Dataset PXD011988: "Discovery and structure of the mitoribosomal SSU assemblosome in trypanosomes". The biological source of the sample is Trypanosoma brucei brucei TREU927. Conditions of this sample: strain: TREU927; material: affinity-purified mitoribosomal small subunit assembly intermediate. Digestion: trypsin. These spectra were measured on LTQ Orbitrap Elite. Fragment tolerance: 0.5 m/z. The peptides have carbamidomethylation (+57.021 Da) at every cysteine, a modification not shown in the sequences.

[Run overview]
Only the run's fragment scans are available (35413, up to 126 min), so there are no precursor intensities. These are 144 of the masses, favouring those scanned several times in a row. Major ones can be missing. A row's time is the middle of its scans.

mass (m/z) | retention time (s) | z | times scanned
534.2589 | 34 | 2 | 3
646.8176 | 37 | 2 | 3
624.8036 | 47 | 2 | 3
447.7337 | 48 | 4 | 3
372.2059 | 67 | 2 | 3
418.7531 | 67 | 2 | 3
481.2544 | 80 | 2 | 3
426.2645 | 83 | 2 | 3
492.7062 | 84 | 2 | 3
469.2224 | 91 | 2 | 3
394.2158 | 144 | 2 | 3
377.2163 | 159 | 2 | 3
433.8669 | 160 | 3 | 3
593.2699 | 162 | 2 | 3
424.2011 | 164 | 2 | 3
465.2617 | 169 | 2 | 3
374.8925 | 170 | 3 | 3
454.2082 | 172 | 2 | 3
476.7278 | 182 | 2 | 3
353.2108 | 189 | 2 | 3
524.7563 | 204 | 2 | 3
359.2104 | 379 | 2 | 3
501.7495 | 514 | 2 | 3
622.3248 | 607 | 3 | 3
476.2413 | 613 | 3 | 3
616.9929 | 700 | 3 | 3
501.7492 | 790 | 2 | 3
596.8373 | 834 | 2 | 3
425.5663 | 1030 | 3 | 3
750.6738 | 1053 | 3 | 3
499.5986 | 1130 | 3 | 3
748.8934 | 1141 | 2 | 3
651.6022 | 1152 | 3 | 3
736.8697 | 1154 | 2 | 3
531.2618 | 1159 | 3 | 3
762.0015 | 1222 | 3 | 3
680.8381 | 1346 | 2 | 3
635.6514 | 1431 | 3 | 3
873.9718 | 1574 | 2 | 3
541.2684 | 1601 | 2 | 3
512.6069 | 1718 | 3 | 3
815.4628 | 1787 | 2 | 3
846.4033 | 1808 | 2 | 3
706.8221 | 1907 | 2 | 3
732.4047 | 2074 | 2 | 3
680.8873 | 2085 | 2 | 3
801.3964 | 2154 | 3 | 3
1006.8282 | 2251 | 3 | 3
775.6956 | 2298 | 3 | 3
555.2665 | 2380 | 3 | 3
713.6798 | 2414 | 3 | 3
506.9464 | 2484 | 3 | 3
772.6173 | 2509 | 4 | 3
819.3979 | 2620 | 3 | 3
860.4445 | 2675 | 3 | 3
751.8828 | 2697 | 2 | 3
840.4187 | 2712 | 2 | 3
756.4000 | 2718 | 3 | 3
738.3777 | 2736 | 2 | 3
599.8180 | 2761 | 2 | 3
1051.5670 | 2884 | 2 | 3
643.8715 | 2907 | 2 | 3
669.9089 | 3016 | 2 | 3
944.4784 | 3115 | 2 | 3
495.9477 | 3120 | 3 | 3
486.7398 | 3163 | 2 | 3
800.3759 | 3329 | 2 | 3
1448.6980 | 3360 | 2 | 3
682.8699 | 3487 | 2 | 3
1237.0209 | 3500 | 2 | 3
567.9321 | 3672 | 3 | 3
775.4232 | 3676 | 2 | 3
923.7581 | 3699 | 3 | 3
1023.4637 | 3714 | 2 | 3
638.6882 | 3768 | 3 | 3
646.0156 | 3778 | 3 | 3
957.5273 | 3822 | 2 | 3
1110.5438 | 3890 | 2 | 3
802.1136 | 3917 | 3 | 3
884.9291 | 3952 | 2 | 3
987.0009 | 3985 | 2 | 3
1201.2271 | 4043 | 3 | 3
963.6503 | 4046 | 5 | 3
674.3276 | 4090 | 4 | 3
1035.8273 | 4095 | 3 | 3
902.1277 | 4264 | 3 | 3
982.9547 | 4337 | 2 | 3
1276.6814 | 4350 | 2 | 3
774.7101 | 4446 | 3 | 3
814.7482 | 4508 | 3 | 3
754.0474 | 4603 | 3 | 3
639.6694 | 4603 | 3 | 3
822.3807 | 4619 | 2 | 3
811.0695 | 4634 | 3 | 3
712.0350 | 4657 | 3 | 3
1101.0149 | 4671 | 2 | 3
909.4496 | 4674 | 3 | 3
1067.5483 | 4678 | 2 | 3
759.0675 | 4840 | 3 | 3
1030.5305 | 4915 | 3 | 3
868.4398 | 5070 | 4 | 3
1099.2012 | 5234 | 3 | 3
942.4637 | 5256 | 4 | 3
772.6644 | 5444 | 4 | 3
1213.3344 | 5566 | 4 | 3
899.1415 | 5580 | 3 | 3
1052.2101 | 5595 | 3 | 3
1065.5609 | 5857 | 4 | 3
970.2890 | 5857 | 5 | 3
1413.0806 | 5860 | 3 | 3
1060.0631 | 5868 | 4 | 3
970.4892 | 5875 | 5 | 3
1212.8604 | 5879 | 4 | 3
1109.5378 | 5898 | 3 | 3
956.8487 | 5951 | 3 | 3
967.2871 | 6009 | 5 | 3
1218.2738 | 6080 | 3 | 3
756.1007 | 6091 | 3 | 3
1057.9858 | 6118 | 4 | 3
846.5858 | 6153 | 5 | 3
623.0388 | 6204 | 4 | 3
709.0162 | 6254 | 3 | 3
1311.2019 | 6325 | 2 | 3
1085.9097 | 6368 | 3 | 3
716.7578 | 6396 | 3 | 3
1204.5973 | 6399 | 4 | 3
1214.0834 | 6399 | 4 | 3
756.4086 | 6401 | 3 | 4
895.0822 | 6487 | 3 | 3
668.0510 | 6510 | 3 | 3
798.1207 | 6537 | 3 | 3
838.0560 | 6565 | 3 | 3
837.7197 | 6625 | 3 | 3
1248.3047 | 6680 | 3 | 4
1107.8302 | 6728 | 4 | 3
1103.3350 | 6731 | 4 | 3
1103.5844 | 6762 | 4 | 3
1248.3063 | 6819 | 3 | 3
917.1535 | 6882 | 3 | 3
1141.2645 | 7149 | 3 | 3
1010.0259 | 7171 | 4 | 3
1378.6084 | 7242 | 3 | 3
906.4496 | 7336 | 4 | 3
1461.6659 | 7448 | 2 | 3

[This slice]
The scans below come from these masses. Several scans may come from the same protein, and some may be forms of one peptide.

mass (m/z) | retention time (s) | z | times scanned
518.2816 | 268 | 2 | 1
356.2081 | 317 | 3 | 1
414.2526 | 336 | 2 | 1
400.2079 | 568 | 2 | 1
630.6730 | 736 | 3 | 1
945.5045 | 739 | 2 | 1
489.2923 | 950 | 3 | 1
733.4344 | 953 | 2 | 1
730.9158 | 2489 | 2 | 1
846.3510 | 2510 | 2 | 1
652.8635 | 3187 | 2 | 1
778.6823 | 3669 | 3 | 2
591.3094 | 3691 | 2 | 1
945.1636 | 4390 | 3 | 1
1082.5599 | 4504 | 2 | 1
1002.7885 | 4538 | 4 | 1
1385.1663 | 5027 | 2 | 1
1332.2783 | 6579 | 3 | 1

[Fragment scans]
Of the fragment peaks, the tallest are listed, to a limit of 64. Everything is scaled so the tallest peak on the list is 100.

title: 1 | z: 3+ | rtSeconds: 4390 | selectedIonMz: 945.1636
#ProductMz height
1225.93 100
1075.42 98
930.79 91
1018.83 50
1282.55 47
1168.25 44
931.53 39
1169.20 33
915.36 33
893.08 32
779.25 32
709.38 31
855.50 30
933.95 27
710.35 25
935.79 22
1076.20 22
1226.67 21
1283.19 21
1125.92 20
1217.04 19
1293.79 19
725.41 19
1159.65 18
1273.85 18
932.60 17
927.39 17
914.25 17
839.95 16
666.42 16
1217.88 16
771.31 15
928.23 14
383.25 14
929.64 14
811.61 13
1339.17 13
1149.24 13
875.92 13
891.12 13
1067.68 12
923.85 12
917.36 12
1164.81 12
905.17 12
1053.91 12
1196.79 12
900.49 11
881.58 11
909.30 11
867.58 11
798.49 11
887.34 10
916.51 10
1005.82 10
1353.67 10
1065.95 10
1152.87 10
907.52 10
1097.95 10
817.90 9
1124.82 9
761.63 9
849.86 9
Suggested sequence: none found

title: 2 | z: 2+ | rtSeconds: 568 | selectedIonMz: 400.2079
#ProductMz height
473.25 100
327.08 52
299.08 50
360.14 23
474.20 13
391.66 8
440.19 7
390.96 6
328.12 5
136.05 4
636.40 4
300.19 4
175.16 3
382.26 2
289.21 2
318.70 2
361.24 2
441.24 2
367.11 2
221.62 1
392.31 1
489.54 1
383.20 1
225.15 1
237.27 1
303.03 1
Suggested sequence: DNPIANR
Confidence in the match: 0.80
Also possible: nothing close
From: MEX67-like NTF2-like domain-containing protein (Tb11.22.0004, Q386S2), if the peptide is right
Matched peaks: 175.16 -> y1 | 289.21 -> y2 | 299.08 -> a3 | 327.08 -> b3 | 360.14 -> y3 | 361.24 -> y3 M+1 | 440.19 -> b4 | 441.24 -> b4 M+1 | 473.25 -> y4 | 474.20 -> y4 M+1

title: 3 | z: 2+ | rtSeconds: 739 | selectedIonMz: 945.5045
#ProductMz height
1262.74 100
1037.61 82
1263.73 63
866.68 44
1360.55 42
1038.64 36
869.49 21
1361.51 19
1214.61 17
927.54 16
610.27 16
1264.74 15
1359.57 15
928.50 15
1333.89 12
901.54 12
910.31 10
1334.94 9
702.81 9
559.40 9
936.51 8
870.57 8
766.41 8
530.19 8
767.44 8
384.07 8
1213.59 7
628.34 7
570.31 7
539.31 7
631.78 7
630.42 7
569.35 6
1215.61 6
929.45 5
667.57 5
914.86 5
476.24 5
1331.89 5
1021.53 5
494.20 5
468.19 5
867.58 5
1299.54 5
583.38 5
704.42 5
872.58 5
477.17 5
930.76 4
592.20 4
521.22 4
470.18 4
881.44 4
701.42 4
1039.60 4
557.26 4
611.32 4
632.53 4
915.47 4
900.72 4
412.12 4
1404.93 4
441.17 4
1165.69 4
Suggested sequence: ASPTEAAPKPAPAAAPVTSR
Confidence in the match: 0.99
Also possible: nothing close
From: Dihydrolipoamide acetyltransferase component of pyruvate dehydrogenase complex (Tb11.01.3550, Q383B2)
Matched peaks: 468.19 -> b5-H2O | 539.31 -> b6-H2O | 557.26 -> b6 | 559.40 -> y5 | 583.38 -> y12++ | 610.27 -> b7-H2O | 628.34 -> b7 | 630.42 -> y6 | 667.57 -> y14++ | 701.42 -> y7 | 702.81 -> y15++ | 866.68 -> y18++ | 869.49 -> y9 | 870.57 -> y9 M+1 | 910.31 -> y19++ | 936.51 -> precursor-H2O++ | 1021.53 -> b11 | 1037.61 -> y11 | 1038.64 -> y11 M+1 | 1165.69 -> y12 | 1262.74 -> y13 | 1263.73 -> y13 M+1 | 1333.89 -> y14 | 1334.94 -> y14 M+1 | 1404.93 -> y15

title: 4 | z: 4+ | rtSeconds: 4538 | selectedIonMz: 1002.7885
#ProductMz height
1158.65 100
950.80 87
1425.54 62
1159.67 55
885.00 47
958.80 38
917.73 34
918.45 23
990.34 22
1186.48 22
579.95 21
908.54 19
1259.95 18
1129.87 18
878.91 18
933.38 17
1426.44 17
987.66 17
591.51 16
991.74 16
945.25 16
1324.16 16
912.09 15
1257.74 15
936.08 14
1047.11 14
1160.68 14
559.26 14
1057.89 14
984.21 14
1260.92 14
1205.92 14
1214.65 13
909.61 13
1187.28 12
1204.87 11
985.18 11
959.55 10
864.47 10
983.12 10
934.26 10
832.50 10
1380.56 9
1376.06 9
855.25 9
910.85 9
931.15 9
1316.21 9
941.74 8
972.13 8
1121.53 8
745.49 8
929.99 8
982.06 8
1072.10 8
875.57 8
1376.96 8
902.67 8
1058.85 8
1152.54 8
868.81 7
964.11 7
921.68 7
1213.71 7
Suggested sequence: no reliable match

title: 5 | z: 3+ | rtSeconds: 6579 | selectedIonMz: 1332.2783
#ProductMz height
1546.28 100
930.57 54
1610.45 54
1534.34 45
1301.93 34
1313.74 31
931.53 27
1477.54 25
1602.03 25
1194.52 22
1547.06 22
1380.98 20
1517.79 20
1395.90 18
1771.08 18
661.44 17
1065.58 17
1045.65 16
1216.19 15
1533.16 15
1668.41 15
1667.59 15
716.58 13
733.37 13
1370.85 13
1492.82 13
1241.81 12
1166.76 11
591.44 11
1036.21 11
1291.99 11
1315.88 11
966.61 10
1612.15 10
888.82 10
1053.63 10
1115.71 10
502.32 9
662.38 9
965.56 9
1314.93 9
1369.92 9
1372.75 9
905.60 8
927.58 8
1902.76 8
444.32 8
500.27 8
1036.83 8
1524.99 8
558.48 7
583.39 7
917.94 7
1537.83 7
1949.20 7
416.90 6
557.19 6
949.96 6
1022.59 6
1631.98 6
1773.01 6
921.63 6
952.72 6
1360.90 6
Suggested sequence: unidentified

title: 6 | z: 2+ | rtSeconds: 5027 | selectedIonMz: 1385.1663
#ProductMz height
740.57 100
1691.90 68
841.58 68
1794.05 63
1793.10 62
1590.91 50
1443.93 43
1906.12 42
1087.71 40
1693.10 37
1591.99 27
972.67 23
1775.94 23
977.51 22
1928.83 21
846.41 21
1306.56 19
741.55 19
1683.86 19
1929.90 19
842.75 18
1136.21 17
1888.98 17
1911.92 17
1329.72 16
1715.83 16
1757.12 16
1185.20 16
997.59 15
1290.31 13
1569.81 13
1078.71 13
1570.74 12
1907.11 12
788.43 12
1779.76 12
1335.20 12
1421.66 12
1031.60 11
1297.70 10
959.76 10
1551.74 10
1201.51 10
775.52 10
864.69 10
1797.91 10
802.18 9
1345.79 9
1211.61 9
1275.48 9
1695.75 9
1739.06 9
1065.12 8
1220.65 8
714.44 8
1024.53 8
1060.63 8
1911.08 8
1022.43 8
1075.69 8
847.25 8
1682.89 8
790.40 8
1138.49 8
Suggested sequence: ASQNTCAMLTTFNEIDMTPLIELR
Confidence in the match: 0.99
Also possible: nothing close
From: Dihydrolipoamide acetyltransferase component of pyruvate dehydrogenase complex (Tb11.01.3550, Q383B2)
Matched peaks: 740.57 -> y6 | 741.55 -> y6 M+1 | 841.58 -> y7 | 842.75 -> y7 M+1 | 846.41 -> b8-H2O | 972.67 -> y8 | 977.51 -> b9 | 1060.63 -> b10-H2O | 1087.71 -> y9 | 1185.20 -> y20++ | 1329.72 -> y11 | 1443.93 -> y12 | 1551.74 -> b14-H2O | 1569.81 -> b14 | 1570.74 -> b14 M+1 | 1590.91 -> y13 | 1591.99 -> y13 M+1 | 1682.89 -> b15 | 1691.90 -> y14 | 1775.94 -> y15-NH3 | 1793.10 -> y15 | 1794.05 -> y15 M+1 | 1797.91 -> b16 | 1906.12 -> y16 | 1907.11 -> y16 M+1 | 1911.92 -> b17-NH3 | 1928.83 -> b17 | 1929.90 -> b17 M+1

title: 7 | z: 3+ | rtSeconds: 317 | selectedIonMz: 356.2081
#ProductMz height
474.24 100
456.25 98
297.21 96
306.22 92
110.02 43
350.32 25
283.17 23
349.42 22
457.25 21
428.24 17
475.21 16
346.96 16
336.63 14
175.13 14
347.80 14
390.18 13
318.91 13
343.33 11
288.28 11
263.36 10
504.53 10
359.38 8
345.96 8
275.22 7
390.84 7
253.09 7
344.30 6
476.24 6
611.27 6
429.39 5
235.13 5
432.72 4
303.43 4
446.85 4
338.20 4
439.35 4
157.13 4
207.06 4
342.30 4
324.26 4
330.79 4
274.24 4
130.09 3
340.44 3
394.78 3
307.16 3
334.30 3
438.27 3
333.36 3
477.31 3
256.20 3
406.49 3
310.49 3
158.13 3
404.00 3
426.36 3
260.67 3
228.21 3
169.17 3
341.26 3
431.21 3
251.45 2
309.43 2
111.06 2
Suggested sequence: RVSIHDAIR
Confidence in the match: 0.99
Also possible: nothing close
From: Uncharacterized protein (Tb10.6k15.2110, Q38AC7)
Matched peaks: 110.02 -> imm(H) | 175.13 -> y1 | 256.20 -> b2 | 288.28 -> y2 | 297.21 -> b5++ | 306.22 -> y5++ | 343.33 -> b3 | 350.32 -> precursor-H2O+++ | 359.38 -> y3 | 390.18 -> b7++ | 456.25 -> b4 or y8++ | 474.24 -> y4 | 475.21 -> y4 M+1 | 611.27 -> y5

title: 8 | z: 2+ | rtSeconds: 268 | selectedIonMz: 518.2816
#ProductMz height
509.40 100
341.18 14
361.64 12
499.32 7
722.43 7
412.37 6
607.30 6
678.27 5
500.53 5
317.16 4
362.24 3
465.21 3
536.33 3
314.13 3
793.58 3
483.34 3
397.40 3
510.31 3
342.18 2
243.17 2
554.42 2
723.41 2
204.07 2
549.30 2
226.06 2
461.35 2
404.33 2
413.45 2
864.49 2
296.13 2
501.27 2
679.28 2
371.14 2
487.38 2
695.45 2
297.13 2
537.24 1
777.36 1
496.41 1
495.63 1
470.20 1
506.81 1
Suggested sequence: QNAPAAAAPPK
Confidence in the match: 0.99
Also possible: nothing close
From: Dihydrolipoamide acetyltransferase component of pyruvate dehydrogenase complex (Tb11.01.3550, Q383B2)
Matched peaks: 243.17 -> b2 | 314.13 -> b3 | 341.18 -> y3 | 361.64 -> y8++ | 397.40 -> y9++ | 412.37 -> y4 | 413.45 -> y4 M+1 | 483.34 -> y5 | 509.40 -> precursor-H2O++ | 554.42 -> y6 | 607.30 -> b7-NH3 | 678.27 -> b8-NH3 | 679.28 -> b8-NH3 M+1 | 722.43 -> y8 | 723.41 -> y8 M+1 | 793.58 -> y9

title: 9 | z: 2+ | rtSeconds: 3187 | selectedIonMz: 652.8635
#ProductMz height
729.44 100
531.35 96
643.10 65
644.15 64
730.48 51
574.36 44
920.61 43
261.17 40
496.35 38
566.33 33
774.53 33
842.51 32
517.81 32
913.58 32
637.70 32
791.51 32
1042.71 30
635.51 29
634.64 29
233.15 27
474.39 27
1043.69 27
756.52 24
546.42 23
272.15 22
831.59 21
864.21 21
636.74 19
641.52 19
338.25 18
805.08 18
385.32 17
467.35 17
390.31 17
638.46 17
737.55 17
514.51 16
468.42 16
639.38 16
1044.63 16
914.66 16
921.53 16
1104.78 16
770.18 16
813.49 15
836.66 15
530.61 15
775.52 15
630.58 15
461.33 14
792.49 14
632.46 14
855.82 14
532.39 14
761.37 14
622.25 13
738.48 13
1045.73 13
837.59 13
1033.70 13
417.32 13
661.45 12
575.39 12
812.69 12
Suggested sequence: SLALEFLGNVNK
Confidence in the match: 0.99
Also possible: nothing close
From: Uncharacterized protein (Tb10.6k15.2110, Q38AC7)
Matched peaks: 261.17 -> y2 | 272.15 -> b3 | 385.32 -> b4 | 474.39 -> y4 | 496.35 -> b5-H2O | 514.51 -> b5 | 531.35 -> y5 | 532.39 -> y5 M+1 | 661.45 -> b6 | 756.52 -> b7-H2O | 774.53 -> b7 | 775.52 -> b7 M+1 | 791.51 -> y7 | 792.49 -> y7 M+1 | 813.49 -> b8-H2O | 831.59 -> b8 | 920.61 -> y8 | 921.53 -> y8 M+1 | 1033.70 -> y9 | 1104.78 -> y10

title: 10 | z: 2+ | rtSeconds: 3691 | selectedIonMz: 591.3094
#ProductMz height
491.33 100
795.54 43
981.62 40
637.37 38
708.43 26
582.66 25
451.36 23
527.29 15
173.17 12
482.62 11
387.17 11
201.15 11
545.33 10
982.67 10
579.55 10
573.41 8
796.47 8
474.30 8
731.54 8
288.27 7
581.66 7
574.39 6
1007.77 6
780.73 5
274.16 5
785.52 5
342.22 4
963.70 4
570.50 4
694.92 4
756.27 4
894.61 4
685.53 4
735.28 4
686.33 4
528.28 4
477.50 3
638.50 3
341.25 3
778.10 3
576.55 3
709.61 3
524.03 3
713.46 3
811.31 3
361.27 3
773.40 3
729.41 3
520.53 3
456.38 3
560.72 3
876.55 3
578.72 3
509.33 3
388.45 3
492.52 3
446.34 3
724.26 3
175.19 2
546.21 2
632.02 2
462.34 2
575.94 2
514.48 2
Suggested sequence: SLWSAWYLR
Confidence in the match: 0.99
Also possible: nothing close
From: Uncharacterized protein (Tb10.6k15.2110, Q38AC7)
Matched peaks: 173.17 -> a2 | 175.19 -> y1 | 201.15 -> b2 | 288.27 -> y2 | 387.17 -> b3 | 446.34 -> a4 | 451.36 -> y3 | 456.38 -> b4-H2O | 474.30 -> b4 | 491.33 -> y7++ | 527.29 -> b5-H2O | 528.28 -> b5-H2O M+1 | 545.33 -> b5 | 546.21 -> b5 M+1 | 582.66 -> precursor-H2O++ | 637.37 -> y4 | 638.50 -> y4 M+1 | 708.43 -> y5 | 709.61 -> y5 M+1 | 713.46 -> b6-H2O | 731.54 -> b6 | 795.54 -> y6 | 796.47 -> y6 M+1 | 876.55 -> b7-H2O | 894.61 -> b7 | 981.62 -> y7 | 982.67 -> y7 M+1

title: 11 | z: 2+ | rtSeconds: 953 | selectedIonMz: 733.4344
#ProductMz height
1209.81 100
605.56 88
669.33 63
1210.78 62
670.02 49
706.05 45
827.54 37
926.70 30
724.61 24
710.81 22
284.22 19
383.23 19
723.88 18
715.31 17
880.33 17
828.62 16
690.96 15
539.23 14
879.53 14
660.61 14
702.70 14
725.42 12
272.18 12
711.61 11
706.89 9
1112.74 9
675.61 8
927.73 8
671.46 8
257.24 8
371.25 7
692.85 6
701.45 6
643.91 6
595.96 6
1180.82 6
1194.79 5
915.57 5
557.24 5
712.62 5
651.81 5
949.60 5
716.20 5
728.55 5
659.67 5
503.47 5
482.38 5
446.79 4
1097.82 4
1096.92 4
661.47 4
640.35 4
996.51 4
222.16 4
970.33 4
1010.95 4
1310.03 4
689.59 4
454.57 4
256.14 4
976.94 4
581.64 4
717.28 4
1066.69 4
Suggested sequence: KKPWVVGNSVVPR
Confidence in the match: 0.99
Also possible: nothing close
From: Dihydrolipoamide acetyltransferase component of pyruvate dehydrogenase complex (Tb11.01.3550, Q383B2)
Matched peaks: 257.24 -> b2 | 272.18 -> y2 | 371.25 -> y3 | 605.56 -> y11++ | 660.61 -> y12-H2O++ | 669.33 -> y12++ | 671.46 -> y6 | 724.61 -> precursor-H2O++ | 728.55 -> y7 | 827.54 -> y8 | 828.62 -> y8 M+1 | 926.70 -> y9 | 927.73 -> y9 M+1 | 996.51 -> b9 | 1112.74 -> y10 | 1194.79 -> b11 | 1209.81 -> y11 | 1210.78 -> y11 M+1

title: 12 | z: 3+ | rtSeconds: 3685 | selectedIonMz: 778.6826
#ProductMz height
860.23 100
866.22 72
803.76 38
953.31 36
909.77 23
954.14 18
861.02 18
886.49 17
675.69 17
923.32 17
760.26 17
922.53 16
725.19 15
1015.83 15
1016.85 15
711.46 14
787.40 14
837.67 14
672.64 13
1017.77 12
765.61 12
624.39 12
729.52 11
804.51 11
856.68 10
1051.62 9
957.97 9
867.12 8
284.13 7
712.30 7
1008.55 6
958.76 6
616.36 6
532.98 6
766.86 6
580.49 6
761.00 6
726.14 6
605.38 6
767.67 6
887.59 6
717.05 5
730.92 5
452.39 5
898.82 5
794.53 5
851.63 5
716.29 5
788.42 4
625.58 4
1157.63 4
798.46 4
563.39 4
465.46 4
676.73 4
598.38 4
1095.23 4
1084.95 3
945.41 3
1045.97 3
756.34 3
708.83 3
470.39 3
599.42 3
Suggested sequence: unassigned

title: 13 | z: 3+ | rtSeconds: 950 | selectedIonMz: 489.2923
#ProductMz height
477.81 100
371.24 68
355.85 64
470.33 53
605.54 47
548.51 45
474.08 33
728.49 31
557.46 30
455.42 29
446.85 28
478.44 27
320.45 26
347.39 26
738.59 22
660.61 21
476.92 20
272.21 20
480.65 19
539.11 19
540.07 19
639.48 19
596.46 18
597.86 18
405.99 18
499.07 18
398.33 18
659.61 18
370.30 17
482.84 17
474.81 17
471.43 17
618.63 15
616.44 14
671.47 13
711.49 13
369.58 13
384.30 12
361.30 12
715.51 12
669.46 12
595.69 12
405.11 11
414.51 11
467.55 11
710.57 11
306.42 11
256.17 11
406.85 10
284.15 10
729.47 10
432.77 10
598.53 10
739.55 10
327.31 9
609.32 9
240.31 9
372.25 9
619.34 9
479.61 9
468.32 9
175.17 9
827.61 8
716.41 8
The same neutral mass as scan 11, at another charge and at about the same time. Recurring here: that scan's y2, y3, y6, y7, y8, y11++ and y12++.
Suggested sequence: KKPWVVGNSVVPR
Confidence in the match: 0.99
Also possible: nothing close
From: Dihydrolipoamide acetyltransferase component of pyruvate dehydrogenase complex (Tb11.01.3550, Q383B2)
Matched peaks: 175.17 -> y1 | 272.21 -> y2 | 320.45 -> b5++ | 355.85 -> y7-H2O++ | 371.24 -> y3 | 372.25 -> y3 M+1 | 398.33 -> b7++ | 414.51 -> y8++ | 470.33 -> y4 | 471.43 -> y4 M+1 | 499.07 -> b9++ | 548.51 -> b10++ | 557.46 -> y5 | 597.86 -> b11++ | 605.54 -> y11++ | 639.48 -> b5 | 669.46 -> y12++ | 671.47 -> y6 | 728.49 -> y7 | 729.47 -> y7 M+1 | 738.59 -> b6 | 739.55 -> b6 M+1 | 827.61 -> y8

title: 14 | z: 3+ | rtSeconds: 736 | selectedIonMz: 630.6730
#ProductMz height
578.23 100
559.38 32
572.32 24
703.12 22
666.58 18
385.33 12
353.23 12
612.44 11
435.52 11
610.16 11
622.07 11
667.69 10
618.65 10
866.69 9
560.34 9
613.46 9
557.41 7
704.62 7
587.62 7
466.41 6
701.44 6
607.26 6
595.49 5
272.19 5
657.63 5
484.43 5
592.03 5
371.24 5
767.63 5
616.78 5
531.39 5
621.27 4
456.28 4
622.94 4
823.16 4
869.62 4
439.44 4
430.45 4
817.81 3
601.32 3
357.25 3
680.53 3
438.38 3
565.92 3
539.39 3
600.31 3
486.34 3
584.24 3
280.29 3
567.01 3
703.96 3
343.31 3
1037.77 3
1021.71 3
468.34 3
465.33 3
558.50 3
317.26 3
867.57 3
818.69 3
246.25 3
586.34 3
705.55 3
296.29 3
The same neutral mass as scan 3, in a different charge state and at about the same time. Shared peaks include scan 3's b6, b11, y5, y7, y9, y15++ and y18++.
Suggested sequence: ASPTEAAPKPAPAAAPVTSR
Confidence in the match: 0.90
Also possible: nothing close
From: Dihydrolipoamide acetyltransferase component of pyruvate dehydrogenase complex (Tb11.01.3550, Q383B2)
Matched peaks: 357.25 -> b4 | 435.52 -> y9++ | 486.34 -> b5 | 557.41 -> b6 | 558.50 -> b6 M+1 | 559.38 -> y5 | 560.34 -> y5 M+1 | 578.23 -> y18+++ | 595.49 -> b13++ | 612.44 -> y6-H2O | 622.07 -> b14-H2O++ | 666.58 -> b15++ | 701.44 -> y7 | 703.12 -> y15++ | 767.63 -> y16++ | 866.69 -> y18++ | 869.62 -> y9 | 1021.71 -> b11

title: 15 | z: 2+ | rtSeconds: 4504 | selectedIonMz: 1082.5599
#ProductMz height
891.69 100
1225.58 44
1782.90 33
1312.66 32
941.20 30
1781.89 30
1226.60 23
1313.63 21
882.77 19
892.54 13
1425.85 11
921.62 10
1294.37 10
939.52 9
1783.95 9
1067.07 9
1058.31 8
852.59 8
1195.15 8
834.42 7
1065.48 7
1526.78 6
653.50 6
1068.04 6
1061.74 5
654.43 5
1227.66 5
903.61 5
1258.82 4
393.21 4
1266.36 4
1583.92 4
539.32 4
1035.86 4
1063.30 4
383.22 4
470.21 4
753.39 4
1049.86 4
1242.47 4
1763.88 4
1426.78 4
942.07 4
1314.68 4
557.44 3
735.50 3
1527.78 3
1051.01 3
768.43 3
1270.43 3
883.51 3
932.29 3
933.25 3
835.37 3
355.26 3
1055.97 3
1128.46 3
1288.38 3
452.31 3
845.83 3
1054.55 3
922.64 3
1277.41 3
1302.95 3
Suggested sequence: LAVVPTGTLSPNMDDFLFAR
Confidence in the match: 0.99
Also possible: nothing close
From: SET domain-containing protein (Tb10.389.0650, Q388V8)
Matched peaks: 355.26 -> a4 | 383.22 -> b4 | 393.21 -> y3 | 452.31 -> a5 | 653.50 -> y5 | 768.43 -> y6 | 852.59 -> b9 | 883.51 -> y7 | 891.69 -> y16++ | 921.62 -> b10-H2O | 922.64 -> b10-H2O M+1 | 939.52 -> b10 | 941.20 -> y17++ | 1128.46 -> y9 | 1225.58 -> y10 | 1226.60 -> y10 M+1 | 1312.66 -> y11 | 1313.63 -> y11 M+1 | 1425.85 -> y12 | 1426.78 -> y12 M+1 | 1526.78 -> y13 | 1527.78 -> y13 M+1 | 1583.92 -> y14 | 1763.88 -> y16-H2O | 1781.89 -> y16 | 1782.90 -> y16 M+1

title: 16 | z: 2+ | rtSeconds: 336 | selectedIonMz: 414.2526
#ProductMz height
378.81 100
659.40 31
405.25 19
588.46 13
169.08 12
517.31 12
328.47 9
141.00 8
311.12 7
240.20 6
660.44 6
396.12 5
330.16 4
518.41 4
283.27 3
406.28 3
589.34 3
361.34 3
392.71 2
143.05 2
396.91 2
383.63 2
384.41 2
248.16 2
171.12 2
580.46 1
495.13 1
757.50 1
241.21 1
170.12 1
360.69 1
Suggested sequence: APAAGVITK
Confidence in the match: 0.99
Also possible: nothing close
From: Dihydrolipoamide acetyltransferase component of pyruvate dehydrogenase complex (Tb11.01.3550, Q383B2)
Matched peaks: 141.00 -> a2 | 169.08 -> b2 | 240.20 -> b3 | 248.16 -> y2 | 283.27 -> a4 | 311.12 -> b4 | 330.16 -> y7++ | 361.34 -> y3 | 378.81 -> y8++ | 405.25 -> precursor-H2O++ | 517.31 -> y5 | 518.41 -> y5 M+1 | 588.46 -> y6 | 589.34 -> y6 M+1 | 659.40 -> y7 | 660.44 -> y7 M+1

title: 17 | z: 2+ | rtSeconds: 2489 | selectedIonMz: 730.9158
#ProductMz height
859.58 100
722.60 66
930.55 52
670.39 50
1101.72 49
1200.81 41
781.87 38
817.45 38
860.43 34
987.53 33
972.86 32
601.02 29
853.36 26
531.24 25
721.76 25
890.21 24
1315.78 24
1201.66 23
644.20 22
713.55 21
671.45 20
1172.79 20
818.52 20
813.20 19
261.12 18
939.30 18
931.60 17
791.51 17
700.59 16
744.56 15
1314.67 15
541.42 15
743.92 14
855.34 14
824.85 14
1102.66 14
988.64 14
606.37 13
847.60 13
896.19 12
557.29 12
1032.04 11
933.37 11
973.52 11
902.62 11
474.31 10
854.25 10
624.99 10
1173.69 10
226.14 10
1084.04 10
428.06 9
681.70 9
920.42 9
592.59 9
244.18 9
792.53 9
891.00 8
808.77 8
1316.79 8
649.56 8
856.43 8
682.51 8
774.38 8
Against scan 9, this peptide measures about 156.10 Da heavier. The peaks in common include scan 9's y2, y4, y5, y7 and y8. Moved by the same mass: that scan's b4 to 541.42 (b5 here), b5 to 670.39 (b6 here), b6 to 817.45 (b7 here), b7 to 930.55 (b8 here), b8 to 987.53 (b9 here).
Suggested sequence: RSLALEFLGNVNK
Confidence in the match: 0.99
Also possible: nothing close
From: Uncharacterized protein (Tb10.6k15.2110, Q38AC7)
Matched peaks: 226.14 -> b2-H2O | 244.18 -> b2 | 261.12 -> y2 | 474.31 -> y4 | 531.24 -> y5 | 541.42 -> b5 | 670.39 -> b6 | 671.45 -> b6 M+1 | 721.76 -> precursor-H2O++ | 774.38 -> y7-NH3 | 791.51 -> y7 | 792.53 -> y7 M+1 | 817.45 -> b7 | 818.52 -> b7 M+1 | 920.42 -> y8 | 930.55 -> b8 | 931.60 -> b8 M+1 | 987.53 -> b9 | 988.64 -> b9 M+1 | 1101.72 -> b10 | 1102.66 -> b10 M+1 | 1200.81 -> b11 | 1201.66 -> b11 M+1 | 1314.67 -> b12

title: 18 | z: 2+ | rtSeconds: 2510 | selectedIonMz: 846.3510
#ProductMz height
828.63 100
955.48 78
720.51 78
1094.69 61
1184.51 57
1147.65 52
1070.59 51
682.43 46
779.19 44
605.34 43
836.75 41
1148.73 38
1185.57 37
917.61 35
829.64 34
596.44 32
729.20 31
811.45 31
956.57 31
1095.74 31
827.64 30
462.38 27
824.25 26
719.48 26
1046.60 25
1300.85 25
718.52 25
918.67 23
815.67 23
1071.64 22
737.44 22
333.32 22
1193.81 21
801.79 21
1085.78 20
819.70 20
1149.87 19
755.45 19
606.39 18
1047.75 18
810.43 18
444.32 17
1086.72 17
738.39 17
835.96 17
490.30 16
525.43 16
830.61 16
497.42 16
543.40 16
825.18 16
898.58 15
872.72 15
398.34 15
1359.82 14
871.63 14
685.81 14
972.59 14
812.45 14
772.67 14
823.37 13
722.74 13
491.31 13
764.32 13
Suggested sequence: FSSWNDGSEGYEWK
Confidence in the match: 0.99
Also possible: nothing close
From: Uncharacterized protein (Tb10.6k15.2110, Q38AC7)
Matched peaks: 333.32 -> y2 | 444.32 -> y3-H2O | 462.38 -> y3 | 490.30 -> b4-H2O | 605.34 -> b5-NH3 | 606.39 -> b5-NH3 M+1 | 682.43 -> y5 | 685.81 -> y11++ | 737.44 -> b6 | 811.45 -> y6 | 812.45 -> y6 M+1 | 898.58 -> y7 | 955.48 -> y8 | 956.57 -> y8 M+1 | 1070.59 -> y9 | 1071.64 -> y9 M+1 | 1184.51 -> y10 | 1185.57 -> y10 M+1

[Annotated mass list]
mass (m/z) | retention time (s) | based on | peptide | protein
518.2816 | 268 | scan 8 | QNAPAAAAPPK | Dihydrolipoamide acetyltransferase component of pyruvate dehydrogenase complex (Q383B2)
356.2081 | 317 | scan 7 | RVSIHDAIR | Uncharacterized protein (Q38AC7)
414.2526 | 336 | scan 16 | APAAGVITK | Dihydrolipoamide acetyltransferase component of pyruvate dehydrogenase complex (Q383B2)
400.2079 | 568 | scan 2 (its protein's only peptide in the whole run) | DNPIANR (uncertain) | MEX67-like NTF2-like domain-containing protein (Q386S2), if the peptide is right (rests on one peptide)
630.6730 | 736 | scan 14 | ASPTEAAPKPAPAAAPVTSR | Dihydrolipoamide acetyltransferase component of pyruvate dehydrogenase complex (Q383B2)
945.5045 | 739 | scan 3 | ASPTEAAPKPAPAAAPVTSR | Dihydrolipoamide acetyltransferase component of pyruvate dehydrogenase complex (Q383B2)
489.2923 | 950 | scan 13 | KKPWVVGNSVVPR | Dihydrolipoamide acetyltransferase component of pyruvate dehydrogenase complex (Q383B2)
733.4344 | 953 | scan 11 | KKPWVVGNSVVPR | Dihydrolipoamide acetyltransferase component of pyruvate dehydrogenase complex (Q383B2)
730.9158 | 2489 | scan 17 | RSLALEFLGNVNK | Uncharacterized protein (Q38AC7)
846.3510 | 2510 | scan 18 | FSSWNDGSEGYEWK | Uncharacterized protein (Q38AC7)
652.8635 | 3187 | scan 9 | SLALEFLGNVNK | Uncharacterized protein (Q38AC7)
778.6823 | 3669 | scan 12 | unlabelled | -
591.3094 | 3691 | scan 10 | SLWSAWYLR | Uncharacterized protein (Q38AC7)
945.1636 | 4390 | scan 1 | unlabelled | -
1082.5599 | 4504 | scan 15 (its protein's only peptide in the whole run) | LAVVPTGTLSPNMDDFLFAR | SET domain-containing protein (Q388V8) (rests on one peptide)
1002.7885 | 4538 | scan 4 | unlabelled | -
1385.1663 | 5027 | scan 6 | ASQNTCAMLTTFNEIDMTPLIELR | Dihydrolipoamide acetyltransferase component of pyruvate dehydrogenase complex (Q383B2)
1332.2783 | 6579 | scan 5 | unlabelled | -

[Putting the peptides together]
- Scans 3, 6, 8, 11, 13, 14 and 16: 5 peptides of Dihydrolipoamide acetyltransferase component of pyruvate dehydrogenase complex (Tb11.01.3550, Q383B2). These scans cover residues 73-81, 117-147, 171-194 and 330-342 of its 383 residues.
- Scans 7, 9, 10, 17 and 18: 5 peptides of Uncharacterized protein (Tb10.6k15.2110, Q38AC7). These scans cover residues 15-28, 36-57 and 161-169 of its 178 residues.